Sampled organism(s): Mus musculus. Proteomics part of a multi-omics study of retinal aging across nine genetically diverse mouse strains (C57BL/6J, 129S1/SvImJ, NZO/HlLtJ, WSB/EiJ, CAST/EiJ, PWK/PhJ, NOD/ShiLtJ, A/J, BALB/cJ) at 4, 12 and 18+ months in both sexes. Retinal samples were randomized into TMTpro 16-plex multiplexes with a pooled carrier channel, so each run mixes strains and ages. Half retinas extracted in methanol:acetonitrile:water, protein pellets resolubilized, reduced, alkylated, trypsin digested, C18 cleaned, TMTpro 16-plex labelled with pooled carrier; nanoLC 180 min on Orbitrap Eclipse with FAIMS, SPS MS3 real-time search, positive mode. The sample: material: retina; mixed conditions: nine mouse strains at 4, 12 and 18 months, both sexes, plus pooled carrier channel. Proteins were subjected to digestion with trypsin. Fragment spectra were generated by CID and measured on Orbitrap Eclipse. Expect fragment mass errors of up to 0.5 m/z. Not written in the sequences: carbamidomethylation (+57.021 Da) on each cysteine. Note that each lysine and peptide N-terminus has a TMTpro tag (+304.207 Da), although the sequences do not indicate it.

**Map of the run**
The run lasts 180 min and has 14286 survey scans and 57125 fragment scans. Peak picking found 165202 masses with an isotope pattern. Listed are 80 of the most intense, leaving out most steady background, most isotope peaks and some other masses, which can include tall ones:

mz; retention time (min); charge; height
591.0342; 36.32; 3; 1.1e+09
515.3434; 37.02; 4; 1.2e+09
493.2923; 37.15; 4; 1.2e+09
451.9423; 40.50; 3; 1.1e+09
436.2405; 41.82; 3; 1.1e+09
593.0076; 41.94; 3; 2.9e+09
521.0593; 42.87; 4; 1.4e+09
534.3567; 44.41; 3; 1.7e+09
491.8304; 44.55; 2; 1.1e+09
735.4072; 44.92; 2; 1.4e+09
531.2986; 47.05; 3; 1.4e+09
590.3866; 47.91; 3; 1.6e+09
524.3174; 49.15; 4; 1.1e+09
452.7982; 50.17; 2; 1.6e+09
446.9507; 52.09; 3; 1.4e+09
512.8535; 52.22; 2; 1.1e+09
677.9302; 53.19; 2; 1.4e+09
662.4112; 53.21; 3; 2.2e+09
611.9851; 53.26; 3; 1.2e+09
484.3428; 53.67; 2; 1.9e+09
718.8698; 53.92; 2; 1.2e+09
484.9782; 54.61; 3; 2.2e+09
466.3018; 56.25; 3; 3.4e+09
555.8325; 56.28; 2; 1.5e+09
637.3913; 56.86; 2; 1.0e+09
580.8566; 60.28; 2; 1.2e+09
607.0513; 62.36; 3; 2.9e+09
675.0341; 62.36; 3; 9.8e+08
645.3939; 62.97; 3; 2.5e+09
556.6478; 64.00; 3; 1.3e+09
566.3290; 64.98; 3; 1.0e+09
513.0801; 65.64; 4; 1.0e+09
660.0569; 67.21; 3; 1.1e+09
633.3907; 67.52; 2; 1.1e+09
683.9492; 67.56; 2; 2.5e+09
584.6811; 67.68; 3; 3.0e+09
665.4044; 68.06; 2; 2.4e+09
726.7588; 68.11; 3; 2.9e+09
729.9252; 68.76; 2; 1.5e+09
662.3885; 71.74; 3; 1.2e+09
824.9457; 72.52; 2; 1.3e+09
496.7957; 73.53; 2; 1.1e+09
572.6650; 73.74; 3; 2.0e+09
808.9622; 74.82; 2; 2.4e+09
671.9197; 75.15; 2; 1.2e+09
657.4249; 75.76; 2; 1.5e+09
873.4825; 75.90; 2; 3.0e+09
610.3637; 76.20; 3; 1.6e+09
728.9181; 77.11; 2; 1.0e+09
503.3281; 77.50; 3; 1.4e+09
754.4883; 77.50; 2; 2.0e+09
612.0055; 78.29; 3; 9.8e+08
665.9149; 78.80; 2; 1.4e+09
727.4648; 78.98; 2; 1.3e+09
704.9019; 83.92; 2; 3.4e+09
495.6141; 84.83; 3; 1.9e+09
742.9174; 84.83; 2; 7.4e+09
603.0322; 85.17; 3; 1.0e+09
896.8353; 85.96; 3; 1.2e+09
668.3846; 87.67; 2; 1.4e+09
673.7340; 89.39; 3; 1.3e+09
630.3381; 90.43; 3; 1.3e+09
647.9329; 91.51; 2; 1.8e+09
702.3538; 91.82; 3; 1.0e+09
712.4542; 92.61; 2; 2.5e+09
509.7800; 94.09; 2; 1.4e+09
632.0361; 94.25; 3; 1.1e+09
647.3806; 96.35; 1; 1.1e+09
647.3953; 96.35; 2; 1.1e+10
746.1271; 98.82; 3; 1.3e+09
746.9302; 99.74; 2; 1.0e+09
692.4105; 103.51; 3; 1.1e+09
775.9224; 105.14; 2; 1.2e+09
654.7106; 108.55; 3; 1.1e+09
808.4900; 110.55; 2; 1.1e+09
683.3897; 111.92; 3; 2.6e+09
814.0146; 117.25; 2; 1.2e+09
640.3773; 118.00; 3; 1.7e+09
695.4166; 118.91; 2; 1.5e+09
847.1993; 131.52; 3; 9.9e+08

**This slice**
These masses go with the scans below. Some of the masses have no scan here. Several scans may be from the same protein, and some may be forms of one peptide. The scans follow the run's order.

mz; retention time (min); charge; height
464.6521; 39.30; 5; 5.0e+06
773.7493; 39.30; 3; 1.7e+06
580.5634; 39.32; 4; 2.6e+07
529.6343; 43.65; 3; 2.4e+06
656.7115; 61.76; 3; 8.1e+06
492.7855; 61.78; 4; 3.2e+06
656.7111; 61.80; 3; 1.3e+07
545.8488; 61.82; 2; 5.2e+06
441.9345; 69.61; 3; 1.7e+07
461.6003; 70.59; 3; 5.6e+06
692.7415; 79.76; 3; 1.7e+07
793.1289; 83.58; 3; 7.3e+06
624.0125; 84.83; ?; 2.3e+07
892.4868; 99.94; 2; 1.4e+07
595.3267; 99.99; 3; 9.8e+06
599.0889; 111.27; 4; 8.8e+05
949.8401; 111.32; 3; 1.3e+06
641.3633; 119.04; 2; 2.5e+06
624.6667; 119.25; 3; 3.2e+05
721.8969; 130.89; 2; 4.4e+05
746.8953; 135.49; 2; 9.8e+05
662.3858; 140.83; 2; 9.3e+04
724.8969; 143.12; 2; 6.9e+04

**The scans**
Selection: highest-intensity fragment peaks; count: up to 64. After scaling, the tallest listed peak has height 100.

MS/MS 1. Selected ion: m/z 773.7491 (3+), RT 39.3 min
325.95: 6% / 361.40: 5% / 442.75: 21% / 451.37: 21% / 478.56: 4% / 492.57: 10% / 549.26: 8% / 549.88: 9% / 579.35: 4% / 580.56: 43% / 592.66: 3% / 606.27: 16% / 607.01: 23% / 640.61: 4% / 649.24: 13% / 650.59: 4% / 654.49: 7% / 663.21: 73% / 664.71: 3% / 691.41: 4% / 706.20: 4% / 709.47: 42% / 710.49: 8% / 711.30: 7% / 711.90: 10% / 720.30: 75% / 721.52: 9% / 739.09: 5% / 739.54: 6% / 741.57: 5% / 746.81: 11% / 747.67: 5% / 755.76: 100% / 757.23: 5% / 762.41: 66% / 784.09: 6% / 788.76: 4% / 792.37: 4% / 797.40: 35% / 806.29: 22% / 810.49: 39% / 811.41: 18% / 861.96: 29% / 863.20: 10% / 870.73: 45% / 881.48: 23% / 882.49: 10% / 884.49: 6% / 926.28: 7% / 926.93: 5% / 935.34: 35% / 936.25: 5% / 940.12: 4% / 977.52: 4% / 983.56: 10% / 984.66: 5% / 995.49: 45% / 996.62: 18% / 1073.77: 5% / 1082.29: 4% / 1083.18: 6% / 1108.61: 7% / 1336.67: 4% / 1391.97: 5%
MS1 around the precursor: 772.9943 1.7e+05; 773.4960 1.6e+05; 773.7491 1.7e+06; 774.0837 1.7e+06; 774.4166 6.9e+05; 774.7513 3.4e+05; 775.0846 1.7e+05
Possible identities:
- HHAAYVNNLNATEEK - high
Fragment annotation:
325.95: b3++
361.40: b4++
442.75: b5++
451.37: y1
492.57: b6++
549.26: b7++
579.35: b2
580.56: y2
606.27: b8++
663.21: b9++
691.41: y3-H2O
709.47: y3
710.49: y3 M+1
720.30: b10++
755.76: b11++
806.29: b12++
810.49: y4
811.41: y4 M+1
870.73: b13++
881.48: y5
882.49: y5 M+1
884.49: b5
935.34: b14++
977.52: y6-H2O
983.56: b6
984.66: b6 M+1
995.49: y6
996.62: y6 M+1
1108.61: y7
1336.67: y9

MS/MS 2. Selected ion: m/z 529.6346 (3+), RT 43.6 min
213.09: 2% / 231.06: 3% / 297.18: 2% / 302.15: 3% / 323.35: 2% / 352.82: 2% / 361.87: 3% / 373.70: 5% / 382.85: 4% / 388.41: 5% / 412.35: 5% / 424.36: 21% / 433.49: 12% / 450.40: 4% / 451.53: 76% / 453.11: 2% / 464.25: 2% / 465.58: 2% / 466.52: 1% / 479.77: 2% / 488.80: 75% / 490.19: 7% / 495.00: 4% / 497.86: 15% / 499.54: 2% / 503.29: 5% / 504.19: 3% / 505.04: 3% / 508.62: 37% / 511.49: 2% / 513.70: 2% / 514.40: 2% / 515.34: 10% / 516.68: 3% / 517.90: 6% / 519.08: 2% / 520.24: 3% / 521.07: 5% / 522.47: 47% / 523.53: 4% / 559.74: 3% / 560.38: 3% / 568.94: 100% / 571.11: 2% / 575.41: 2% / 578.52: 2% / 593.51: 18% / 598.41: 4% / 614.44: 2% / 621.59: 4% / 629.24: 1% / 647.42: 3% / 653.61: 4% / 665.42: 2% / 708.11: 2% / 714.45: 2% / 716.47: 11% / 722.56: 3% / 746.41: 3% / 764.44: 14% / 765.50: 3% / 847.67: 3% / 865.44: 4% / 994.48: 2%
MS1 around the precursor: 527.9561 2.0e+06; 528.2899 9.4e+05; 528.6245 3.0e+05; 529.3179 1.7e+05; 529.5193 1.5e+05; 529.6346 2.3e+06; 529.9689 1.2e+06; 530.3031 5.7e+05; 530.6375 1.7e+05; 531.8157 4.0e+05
Possible identities:
- EGSSVTEAAK - high
Fragment annotation:
382.85: b5++
412.35: y5++
424.36: b6-H2O++
433.49: b6++ or y1-H2O
451.53: y1
488.80: b7-H2O++
497.86: b7++
522.47: y2
523.53: y2 M+1
568.94: b9++
578.52: b3
593.51: y3
647.42: b4-H2O
665.42: b4
722.56: y4
764.44: b5
765.50: b5 M+1
865.44: b6

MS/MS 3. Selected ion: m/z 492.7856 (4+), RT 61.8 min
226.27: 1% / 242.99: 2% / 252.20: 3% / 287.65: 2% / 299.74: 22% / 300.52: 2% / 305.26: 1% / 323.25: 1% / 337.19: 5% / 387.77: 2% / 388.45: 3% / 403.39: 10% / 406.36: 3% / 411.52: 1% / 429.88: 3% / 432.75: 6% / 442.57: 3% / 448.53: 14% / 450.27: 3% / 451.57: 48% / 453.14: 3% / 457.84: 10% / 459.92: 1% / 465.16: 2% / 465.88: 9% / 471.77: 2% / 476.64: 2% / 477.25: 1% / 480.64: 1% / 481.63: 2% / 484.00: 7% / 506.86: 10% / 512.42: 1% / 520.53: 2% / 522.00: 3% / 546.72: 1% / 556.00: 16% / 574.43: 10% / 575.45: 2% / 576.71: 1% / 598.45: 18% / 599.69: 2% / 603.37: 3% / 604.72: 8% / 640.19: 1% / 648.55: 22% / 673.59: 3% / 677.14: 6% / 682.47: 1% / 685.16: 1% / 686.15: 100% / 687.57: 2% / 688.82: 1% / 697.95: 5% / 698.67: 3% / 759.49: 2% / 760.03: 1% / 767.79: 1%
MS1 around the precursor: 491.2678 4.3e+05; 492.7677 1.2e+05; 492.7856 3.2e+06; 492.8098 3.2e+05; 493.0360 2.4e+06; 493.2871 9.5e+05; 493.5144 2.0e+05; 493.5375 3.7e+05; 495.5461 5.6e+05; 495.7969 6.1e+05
Possible identities:
- TPAVTQHAPYFK - high
Fragment annotation:
299.74: y2++
406.36: b1
429.88: y4++
451.57: y1 or b6++
556.00: b8++
574.43: b3
575.45: b3 M+1
598.45: y2
604.72: b9++
648.55: y8++
673.59: b4
686.15: b10++
697.95: y9++
759.49: b11++

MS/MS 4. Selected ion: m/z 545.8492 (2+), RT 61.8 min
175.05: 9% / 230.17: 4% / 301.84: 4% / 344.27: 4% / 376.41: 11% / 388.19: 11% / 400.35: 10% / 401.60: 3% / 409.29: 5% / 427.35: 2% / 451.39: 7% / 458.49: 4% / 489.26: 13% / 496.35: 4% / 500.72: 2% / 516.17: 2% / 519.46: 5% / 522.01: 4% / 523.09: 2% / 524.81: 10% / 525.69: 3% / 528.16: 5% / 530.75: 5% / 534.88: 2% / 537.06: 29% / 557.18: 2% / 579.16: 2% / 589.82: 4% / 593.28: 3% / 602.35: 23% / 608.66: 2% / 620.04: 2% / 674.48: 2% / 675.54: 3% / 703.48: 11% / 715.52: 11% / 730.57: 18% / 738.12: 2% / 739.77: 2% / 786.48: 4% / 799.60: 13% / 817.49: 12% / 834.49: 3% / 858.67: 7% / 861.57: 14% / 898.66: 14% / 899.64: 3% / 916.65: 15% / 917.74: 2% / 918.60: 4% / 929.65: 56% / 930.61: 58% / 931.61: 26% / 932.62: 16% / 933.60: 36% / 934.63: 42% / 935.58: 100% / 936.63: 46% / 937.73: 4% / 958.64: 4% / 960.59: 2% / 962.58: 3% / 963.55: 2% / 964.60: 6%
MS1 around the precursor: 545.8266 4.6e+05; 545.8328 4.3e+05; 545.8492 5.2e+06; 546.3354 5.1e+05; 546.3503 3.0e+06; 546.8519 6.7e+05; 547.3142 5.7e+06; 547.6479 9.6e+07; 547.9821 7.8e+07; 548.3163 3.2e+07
Possible identities:
- ALLQSVR - high
Fragment annotation:
175.05: y1
344.27: y3-NH3
376.41: b1
489.26: y4 or b2
537.06: precursor-H2O++
602.35: y5 or b3
715.52: y6
730.57: b4
799.60: b5-H2O
817.49: b5
898.66: b6-H2O
916.65: b6
917.74: b6 M+1

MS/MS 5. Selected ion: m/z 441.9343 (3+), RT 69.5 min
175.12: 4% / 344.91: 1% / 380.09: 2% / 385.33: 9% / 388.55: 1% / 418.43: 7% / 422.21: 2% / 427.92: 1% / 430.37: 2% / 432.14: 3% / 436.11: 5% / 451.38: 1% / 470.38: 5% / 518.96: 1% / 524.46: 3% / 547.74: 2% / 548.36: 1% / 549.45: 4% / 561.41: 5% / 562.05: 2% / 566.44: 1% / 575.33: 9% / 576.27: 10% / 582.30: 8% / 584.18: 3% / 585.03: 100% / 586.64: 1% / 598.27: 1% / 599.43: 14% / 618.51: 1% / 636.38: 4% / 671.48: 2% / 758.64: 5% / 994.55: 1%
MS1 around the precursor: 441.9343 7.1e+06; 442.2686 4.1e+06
Possible identities:
- LMSFRPIR - high
Fragment annotation:
175.12: y1
385.33: y3
418.43: b1
436.11: precursor-H2O+++
470.38: b5++
524.46: y4-NH3
549.45: b2
575.33: b7++
636.38: b3
671.48: y5-NH3

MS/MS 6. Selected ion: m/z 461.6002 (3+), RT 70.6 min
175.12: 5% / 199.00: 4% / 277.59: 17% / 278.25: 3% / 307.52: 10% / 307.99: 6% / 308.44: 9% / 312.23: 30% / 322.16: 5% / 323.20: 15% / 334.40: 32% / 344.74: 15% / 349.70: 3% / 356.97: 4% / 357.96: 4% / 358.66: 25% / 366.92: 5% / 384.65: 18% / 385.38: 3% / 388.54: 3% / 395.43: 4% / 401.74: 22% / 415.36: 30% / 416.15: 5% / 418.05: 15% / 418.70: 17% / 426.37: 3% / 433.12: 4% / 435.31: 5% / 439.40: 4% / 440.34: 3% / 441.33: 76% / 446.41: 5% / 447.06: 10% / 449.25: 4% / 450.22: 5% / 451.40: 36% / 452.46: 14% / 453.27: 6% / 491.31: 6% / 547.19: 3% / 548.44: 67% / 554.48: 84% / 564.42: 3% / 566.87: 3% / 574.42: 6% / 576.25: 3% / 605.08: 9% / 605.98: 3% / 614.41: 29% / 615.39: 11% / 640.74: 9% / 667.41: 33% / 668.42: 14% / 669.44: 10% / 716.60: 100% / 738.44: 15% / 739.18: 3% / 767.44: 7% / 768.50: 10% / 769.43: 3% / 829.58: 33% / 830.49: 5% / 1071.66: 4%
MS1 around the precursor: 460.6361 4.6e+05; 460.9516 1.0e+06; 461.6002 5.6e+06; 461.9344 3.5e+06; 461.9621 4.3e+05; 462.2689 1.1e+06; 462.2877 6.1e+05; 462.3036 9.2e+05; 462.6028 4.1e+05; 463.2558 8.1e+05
Possible identities:
- WGPALLEHR - high
Fragment annotation:
175.12: y1
277.59: y4++
312.23: y2
334.40: y5++
358.66: b4++
415.36: b5++
418.70: y7++
441.33: y3
447.06: y8++
491.31: b1
548.44: b2
554.48: y4
605.08: b8++
667.41: y5
668.42: y5 M+1
716.60: b4
738.44: y6
829.58: b5
830.49: b5 M+1
1071.66: b7

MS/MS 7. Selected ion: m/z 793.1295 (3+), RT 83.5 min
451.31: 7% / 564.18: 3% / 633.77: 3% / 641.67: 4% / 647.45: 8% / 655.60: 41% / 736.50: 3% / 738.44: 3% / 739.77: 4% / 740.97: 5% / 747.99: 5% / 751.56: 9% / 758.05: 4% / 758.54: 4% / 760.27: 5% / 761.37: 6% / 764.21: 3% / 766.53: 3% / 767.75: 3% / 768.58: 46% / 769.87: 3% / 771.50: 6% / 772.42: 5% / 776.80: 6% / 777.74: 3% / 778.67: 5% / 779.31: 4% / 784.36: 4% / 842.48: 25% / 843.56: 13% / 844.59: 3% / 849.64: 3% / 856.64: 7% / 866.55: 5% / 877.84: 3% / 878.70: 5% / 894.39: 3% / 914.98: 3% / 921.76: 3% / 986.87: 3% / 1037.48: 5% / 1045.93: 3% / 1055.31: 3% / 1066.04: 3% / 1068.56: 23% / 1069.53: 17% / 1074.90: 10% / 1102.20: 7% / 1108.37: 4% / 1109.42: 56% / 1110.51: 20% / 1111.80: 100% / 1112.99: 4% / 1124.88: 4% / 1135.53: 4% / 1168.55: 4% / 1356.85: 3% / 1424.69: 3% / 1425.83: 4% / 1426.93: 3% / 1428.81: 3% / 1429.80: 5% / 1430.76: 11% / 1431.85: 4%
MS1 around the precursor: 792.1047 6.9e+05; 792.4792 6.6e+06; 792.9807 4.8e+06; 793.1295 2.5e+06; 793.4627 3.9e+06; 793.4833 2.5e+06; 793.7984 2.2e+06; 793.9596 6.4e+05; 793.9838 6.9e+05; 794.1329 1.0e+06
Possible identities:
- TLQETKPEPPVNFLR - high
Fragment annotation:
647.45: b3
655.60: b6++
758.54: b4-H2O
768.58: b8++
842.48: y7
843.56: y7 M+1
1068.56: y9
1069.53: y9 M+1
1102.20: b14++

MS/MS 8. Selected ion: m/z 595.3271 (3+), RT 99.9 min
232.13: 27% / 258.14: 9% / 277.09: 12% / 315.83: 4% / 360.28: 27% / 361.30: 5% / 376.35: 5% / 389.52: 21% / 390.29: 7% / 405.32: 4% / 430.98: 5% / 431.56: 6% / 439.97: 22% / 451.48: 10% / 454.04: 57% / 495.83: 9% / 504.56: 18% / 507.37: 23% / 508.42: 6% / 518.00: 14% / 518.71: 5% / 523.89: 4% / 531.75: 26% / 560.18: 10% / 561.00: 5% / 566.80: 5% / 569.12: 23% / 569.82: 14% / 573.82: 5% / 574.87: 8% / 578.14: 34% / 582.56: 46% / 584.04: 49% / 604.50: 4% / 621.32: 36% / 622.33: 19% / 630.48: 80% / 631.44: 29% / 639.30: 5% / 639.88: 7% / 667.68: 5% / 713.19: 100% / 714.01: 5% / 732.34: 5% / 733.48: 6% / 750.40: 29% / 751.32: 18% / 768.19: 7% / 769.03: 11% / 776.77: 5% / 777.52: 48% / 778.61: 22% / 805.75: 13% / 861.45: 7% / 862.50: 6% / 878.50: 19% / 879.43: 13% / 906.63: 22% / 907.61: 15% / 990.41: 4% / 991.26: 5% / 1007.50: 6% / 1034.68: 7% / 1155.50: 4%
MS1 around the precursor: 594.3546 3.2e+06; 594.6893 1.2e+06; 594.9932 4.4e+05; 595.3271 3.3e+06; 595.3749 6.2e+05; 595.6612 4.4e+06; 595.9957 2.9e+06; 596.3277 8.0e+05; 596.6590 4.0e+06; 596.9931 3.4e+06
Possible identities:
- LIVFEQENFQGR - high
Fragment annotation:
232.13: y2
360.28: y3
361.30: y3 M+1
389.52: b4++
439.97: y7++
454.04: b5++
504.56: y8++
507.37: y4
508.42: y4 M+1
518.00: b6++
578.14: y9++
582.56: b7++
621.32: y5
622.33: y5 M+1
630.48: b3
631.44: b3 M+1
713.19: b9++
750.40: y6
751.32: y6 M+1
777.52: b4
778.61: b4 M+1
805.75: b11++
861.45: y7-NH3
878.50: y7
879.43: y7 M+1
906.63: b5
907.61: b5 M+1
1007.50: y8
1034.68: b6

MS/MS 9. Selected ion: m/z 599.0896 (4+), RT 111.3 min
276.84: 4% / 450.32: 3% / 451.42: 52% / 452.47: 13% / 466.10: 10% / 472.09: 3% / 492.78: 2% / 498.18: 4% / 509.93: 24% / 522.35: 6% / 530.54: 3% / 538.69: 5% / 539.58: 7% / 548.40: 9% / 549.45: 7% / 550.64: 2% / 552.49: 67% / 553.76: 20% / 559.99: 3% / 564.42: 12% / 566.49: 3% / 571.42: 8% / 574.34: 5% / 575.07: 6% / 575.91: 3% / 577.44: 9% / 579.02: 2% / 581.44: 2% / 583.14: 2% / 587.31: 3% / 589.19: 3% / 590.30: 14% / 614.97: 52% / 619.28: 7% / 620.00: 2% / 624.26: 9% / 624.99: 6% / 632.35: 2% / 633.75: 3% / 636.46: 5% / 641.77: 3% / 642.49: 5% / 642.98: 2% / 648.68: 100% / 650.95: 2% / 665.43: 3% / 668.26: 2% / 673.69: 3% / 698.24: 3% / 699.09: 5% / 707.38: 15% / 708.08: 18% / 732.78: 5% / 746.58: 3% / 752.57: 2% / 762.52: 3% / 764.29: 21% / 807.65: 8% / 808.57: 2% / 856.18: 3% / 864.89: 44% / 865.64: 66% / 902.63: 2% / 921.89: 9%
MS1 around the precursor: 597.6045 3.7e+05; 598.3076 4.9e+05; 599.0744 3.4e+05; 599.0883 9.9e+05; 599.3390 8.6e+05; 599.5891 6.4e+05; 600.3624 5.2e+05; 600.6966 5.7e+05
Possible identities:
- N[Deamidated]GGLGHMNITLLSDITK - medium
- NGGLGHMN[Deamidated]ITLLSDITK - very low
The site of the modification is ambiguous.
Fragment annotation (best match):
451.42: y1
452.47: y1 M+1
552.49: y2
564.42: y12+++
665.43: y3
707.38: b11++
762.52: y4-H2O
764.29: b12++
807.65: b13++
864.89: b14++

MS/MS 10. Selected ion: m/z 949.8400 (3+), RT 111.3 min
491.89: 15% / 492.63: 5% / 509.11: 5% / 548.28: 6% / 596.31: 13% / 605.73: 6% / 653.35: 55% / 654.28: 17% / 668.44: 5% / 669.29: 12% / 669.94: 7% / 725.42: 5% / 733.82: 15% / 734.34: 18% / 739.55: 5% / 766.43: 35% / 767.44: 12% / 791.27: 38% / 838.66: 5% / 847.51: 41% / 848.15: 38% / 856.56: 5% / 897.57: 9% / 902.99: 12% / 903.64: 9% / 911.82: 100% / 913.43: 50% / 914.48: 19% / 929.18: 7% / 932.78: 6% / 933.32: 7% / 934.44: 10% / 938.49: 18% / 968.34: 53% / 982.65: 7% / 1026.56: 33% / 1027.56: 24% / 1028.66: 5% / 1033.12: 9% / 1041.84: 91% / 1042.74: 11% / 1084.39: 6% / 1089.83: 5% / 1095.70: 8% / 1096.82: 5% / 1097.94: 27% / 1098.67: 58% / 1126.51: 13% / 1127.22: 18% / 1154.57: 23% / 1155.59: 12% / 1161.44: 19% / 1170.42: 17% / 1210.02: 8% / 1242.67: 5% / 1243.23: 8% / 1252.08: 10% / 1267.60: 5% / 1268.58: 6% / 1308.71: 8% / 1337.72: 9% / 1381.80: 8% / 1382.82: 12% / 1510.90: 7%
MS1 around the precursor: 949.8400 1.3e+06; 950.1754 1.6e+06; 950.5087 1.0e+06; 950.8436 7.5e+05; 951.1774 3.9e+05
Possible identities:
- LHIAQDINQENLQLFLGSYNGR - high
Fragment annotation:
491.89: b6++
548.28: b7++
596.31: y5
653.35: y6
654.28: y6 M+1
668.44: b3
669.29: b9++
733.82: b10++
739.55: b4
766.43: y7
767.44: y7 M+1
791.27: b11++
838.66: b12-H2O++
847.51: b12++
911.82: b13++
913.43: y8
914.48: y8 M+1
968.34: b14++
982.65: b6
1026.56: y9
1027.56: y9 M+1
1041.84: b15++
1095.70: b7
1096.82: b7 M+1
1097.94: b16++
1126.51: b17++
1154.57: y10
1155.59: y10 M+1
1170.42: b18++
1242.67: b19-H2O++
1252.08: b19++
1267.60: y11
1308.71: b20++
1381.80: y12
1510.90: y13

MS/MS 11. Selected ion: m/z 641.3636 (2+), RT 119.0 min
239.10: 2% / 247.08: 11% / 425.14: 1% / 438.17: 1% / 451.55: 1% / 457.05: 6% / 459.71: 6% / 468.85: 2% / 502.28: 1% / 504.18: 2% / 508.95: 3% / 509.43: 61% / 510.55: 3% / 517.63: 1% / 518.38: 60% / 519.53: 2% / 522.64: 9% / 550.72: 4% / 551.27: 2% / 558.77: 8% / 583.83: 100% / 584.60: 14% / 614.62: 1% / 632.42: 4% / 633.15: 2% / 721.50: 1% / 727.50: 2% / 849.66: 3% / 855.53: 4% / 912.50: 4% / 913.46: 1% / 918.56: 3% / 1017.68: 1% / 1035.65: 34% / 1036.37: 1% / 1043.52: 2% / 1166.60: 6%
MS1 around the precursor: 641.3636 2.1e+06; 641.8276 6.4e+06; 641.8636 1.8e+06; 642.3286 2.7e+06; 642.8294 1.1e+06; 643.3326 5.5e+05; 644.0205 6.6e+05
Possible identities:
- GIFVQSVMP - fairly high
Fragment annotation:
247.08: y2
632.42: precursor-H2O++
721.50: b4
849.66: b5
918.56: b6-H2O
1035.65: b7
1166.60: b8

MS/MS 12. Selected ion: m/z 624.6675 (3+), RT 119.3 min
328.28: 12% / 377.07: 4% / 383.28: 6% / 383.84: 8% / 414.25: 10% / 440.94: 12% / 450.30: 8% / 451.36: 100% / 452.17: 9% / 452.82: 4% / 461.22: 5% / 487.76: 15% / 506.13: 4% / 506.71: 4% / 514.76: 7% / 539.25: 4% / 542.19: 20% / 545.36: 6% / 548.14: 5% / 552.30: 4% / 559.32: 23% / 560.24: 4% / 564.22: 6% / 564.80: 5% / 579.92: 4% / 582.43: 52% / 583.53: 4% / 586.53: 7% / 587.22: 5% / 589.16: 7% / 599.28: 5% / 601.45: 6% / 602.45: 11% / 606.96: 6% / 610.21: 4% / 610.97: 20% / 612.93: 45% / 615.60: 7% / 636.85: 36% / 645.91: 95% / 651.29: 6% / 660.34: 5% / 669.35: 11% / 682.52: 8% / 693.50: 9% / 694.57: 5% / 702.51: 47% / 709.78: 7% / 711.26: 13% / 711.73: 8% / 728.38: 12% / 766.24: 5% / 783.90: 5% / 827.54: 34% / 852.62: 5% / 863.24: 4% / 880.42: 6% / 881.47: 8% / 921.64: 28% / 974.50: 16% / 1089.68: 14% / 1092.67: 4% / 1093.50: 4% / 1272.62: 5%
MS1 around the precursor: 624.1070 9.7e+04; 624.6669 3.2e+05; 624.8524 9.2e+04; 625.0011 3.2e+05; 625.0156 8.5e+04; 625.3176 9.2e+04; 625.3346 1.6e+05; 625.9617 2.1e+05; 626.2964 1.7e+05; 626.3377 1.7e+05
Possible identities:
- FFEVFDNSMK - high
Fragment annotation:
414.25: b4++
440.94: y5-H2O++
451.36: y1
487.76: b5++
545.36: b6++
582.43: y2
583.53: y2 M+1
599.28: b2
602.45: b7++
636.85: b8-H2O++
645.91: b8++
669.35: y3
702.51: b9-H2O++
711.73: b9++
728.38: b3
827.54: b4
974.50: b5
1089.68: b6
1272.62: b8-H2O

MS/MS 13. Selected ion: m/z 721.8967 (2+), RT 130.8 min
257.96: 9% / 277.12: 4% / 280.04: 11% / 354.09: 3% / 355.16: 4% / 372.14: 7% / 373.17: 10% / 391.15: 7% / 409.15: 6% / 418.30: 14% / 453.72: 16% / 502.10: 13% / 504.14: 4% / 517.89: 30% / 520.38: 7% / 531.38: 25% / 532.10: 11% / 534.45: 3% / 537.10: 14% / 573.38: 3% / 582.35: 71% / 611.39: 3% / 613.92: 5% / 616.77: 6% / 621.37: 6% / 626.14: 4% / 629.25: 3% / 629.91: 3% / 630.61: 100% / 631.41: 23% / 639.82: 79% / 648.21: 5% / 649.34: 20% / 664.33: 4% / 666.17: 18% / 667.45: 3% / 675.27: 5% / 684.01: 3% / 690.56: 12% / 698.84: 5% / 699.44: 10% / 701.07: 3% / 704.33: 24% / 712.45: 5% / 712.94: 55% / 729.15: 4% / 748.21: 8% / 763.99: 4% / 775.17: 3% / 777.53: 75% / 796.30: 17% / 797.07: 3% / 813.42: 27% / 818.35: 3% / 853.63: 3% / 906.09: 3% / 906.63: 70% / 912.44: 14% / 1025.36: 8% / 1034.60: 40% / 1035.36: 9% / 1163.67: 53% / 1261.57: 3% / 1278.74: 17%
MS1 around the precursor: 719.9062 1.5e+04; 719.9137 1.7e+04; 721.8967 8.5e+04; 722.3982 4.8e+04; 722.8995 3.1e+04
Against scan 8, the neutral mass is about 341.18 Da lighter. Recurring here: that scan's b3, b4, b5 and b6. Moved by the same mass: that scan's y5 to 280.04 (y2 here), y6 to 409.15 (y3 here), y7 to 537.10 (y4 here), y8 to 666.17 (y5 here).
Possible identities:
- LIVFEQENF - high
Fragment annotation:
280.04: y2
391.15: y3-H2O
409.15: y3
418.30: b1
531.38: b2
537.10: y4
630.61: b3
631.41: b3 M+1
648.21: y5-H2O
649.34: y5-NH3
666.17: y5
712.94: precursor-H2O++
777.53: b4
796.30: y6-NH3
813.42: y6
906.63: b5
912.44: y7
1025.36: y8
1034.60: b6
1163.67: b7

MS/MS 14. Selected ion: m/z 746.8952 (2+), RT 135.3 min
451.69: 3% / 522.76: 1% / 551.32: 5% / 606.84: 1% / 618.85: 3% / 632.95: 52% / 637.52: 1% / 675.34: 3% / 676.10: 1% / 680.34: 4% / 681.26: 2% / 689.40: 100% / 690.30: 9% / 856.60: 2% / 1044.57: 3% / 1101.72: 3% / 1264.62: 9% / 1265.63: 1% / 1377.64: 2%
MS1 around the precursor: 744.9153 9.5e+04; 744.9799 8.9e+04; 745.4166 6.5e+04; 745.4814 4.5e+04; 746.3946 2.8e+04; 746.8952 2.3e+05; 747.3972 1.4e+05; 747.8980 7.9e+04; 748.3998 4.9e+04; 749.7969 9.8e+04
Possible identities:
- YFLQGMGYIP - fairly high
Fragment annotation:
856.60: b4
1044.57: b6
1101.72: b7
1264.62: b8
1265.63: b8 M+1
1377.64: b9

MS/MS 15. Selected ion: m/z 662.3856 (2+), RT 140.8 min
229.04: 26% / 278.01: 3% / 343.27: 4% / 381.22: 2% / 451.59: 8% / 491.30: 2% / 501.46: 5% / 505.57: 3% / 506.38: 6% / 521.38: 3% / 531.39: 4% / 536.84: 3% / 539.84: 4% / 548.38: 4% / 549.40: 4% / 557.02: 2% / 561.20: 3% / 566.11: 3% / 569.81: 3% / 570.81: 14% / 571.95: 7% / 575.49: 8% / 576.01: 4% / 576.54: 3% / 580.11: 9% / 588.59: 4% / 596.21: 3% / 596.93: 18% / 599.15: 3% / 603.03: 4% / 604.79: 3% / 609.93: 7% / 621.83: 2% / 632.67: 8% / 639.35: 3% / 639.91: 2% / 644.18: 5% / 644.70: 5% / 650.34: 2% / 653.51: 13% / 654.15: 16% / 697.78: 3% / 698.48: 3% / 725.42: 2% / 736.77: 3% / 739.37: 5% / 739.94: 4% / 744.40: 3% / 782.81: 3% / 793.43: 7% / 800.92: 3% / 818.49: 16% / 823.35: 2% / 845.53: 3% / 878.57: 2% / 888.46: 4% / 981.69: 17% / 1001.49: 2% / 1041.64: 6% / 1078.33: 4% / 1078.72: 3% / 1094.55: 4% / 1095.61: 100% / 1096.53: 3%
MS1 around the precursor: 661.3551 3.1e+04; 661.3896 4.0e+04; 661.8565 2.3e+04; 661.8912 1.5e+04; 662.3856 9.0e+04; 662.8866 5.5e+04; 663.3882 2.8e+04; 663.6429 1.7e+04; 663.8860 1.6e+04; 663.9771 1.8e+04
Possible identities:
- LITWYNPL - high
Fragment annotation:
229.04: y2
343.27: y3
506.38: y4
531.39: b2
632.67: b3
653.51: precursor-H2O++
793.43: y6
818.49: b4
888.46: y7-H2O
981.69: b5
1078.72: b6-NH3
1095.61: b6
1096.53: b6 M+1

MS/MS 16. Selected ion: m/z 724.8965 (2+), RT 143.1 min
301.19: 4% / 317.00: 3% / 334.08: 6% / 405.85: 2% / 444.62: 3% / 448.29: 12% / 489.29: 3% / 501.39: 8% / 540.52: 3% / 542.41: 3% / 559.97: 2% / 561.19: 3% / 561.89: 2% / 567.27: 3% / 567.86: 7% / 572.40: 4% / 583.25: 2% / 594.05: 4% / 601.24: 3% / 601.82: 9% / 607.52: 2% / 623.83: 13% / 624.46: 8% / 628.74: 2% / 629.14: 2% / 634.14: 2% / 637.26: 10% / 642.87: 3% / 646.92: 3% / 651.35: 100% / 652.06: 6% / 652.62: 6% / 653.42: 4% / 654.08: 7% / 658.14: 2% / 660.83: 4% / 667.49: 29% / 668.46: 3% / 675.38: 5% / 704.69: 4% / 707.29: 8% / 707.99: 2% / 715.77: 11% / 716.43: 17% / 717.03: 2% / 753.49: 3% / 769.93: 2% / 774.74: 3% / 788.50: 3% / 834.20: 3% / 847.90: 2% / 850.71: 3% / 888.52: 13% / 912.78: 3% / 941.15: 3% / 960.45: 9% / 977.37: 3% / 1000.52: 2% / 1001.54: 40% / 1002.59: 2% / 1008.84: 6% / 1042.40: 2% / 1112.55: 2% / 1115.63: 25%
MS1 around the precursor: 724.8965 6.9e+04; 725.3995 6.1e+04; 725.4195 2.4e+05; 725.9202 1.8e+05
Possible identities:
- AIWNVINWE - high
Fragment annotation:
334.08: y2
448.29: y3
489.29: b2
561.19: y4
675.38: b3
715.77: precursor-H2O++
888.52: b5
960.45: y7
1001.54: b6
1002.59: b6 M+1
1115.63: b7

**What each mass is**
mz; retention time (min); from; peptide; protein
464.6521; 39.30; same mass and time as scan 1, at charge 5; HHAAYVNNLNATEEK; Sod2
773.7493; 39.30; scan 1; HHAAYVNNLNATEEK; Sod2
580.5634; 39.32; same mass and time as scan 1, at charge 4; HHAAYVNNLNATEEK; Sod2
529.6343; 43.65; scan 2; EGSSVTEAAK; Epb41l3
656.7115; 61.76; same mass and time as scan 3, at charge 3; TPAVTQHAPYFK; Prdx3
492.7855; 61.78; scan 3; TPAVTQHAPYFK; Prdx3
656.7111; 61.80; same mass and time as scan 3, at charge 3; TPAVTQHAPYFK; Prdx3
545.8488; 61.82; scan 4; ALLQSVR; Gprin1
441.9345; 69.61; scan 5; LMSFRPIR; Crybb1
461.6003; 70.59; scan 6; WGPALLEHR; Slc6a9
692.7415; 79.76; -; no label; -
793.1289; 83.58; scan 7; TLQETKPEPPVNFLR; Pcmtd2
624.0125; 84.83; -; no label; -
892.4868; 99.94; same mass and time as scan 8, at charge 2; LIVFEQENFQGR; Crybb1
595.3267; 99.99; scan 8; LIVFEQENFQGR; Crybb1
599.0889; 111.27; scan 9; N[Deamidated]GGLGHMNITLLSDITK (site uncertain); Prdx3
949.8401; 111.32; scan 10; LHIAQDINQENLQLFLGSYNGR; Ndrg3
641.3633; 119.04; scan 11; GIFVQSVMP; Hsd17b12
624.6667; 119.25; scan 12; FFEVFDNSMK; Trrap
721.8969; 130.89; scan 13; LIVFEQENF; Crybb1
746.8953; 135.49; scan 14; YFLQGMGYIP; Ndrg3
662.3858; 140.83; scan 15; LITWYNPL; Pi4ka
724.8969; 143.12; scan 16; AIWNVINWE; Sod2

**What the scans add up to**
- Scans 1 and 16: 2 peptides of Superoxide dismutase [Mn], mitochondrial (Sod2, P09671). These scans cover residues 54-68 and 203-211 of its 222 residues.
- Scans 3 and 9: 2 peptides of Thioredoxin-dependent peroxide reductase, mitochondrial (Prdx3, P20108). These scans cover residues 63-74 and 151-167 of its 257 residues.
- Scans 5, 8 and 13: 3 peptides of Beta-crystallin B1 (Crybb1, Q9WVJ5). These scans cover residues 59-70 and 134-141 of its 250 residues.
- Scans 10 and 14: 2 peptides of Protein NDRG3 (Ndrg3, Q9QYF9). These scans cover residues 211-232 and 308-317 of its 375 residues.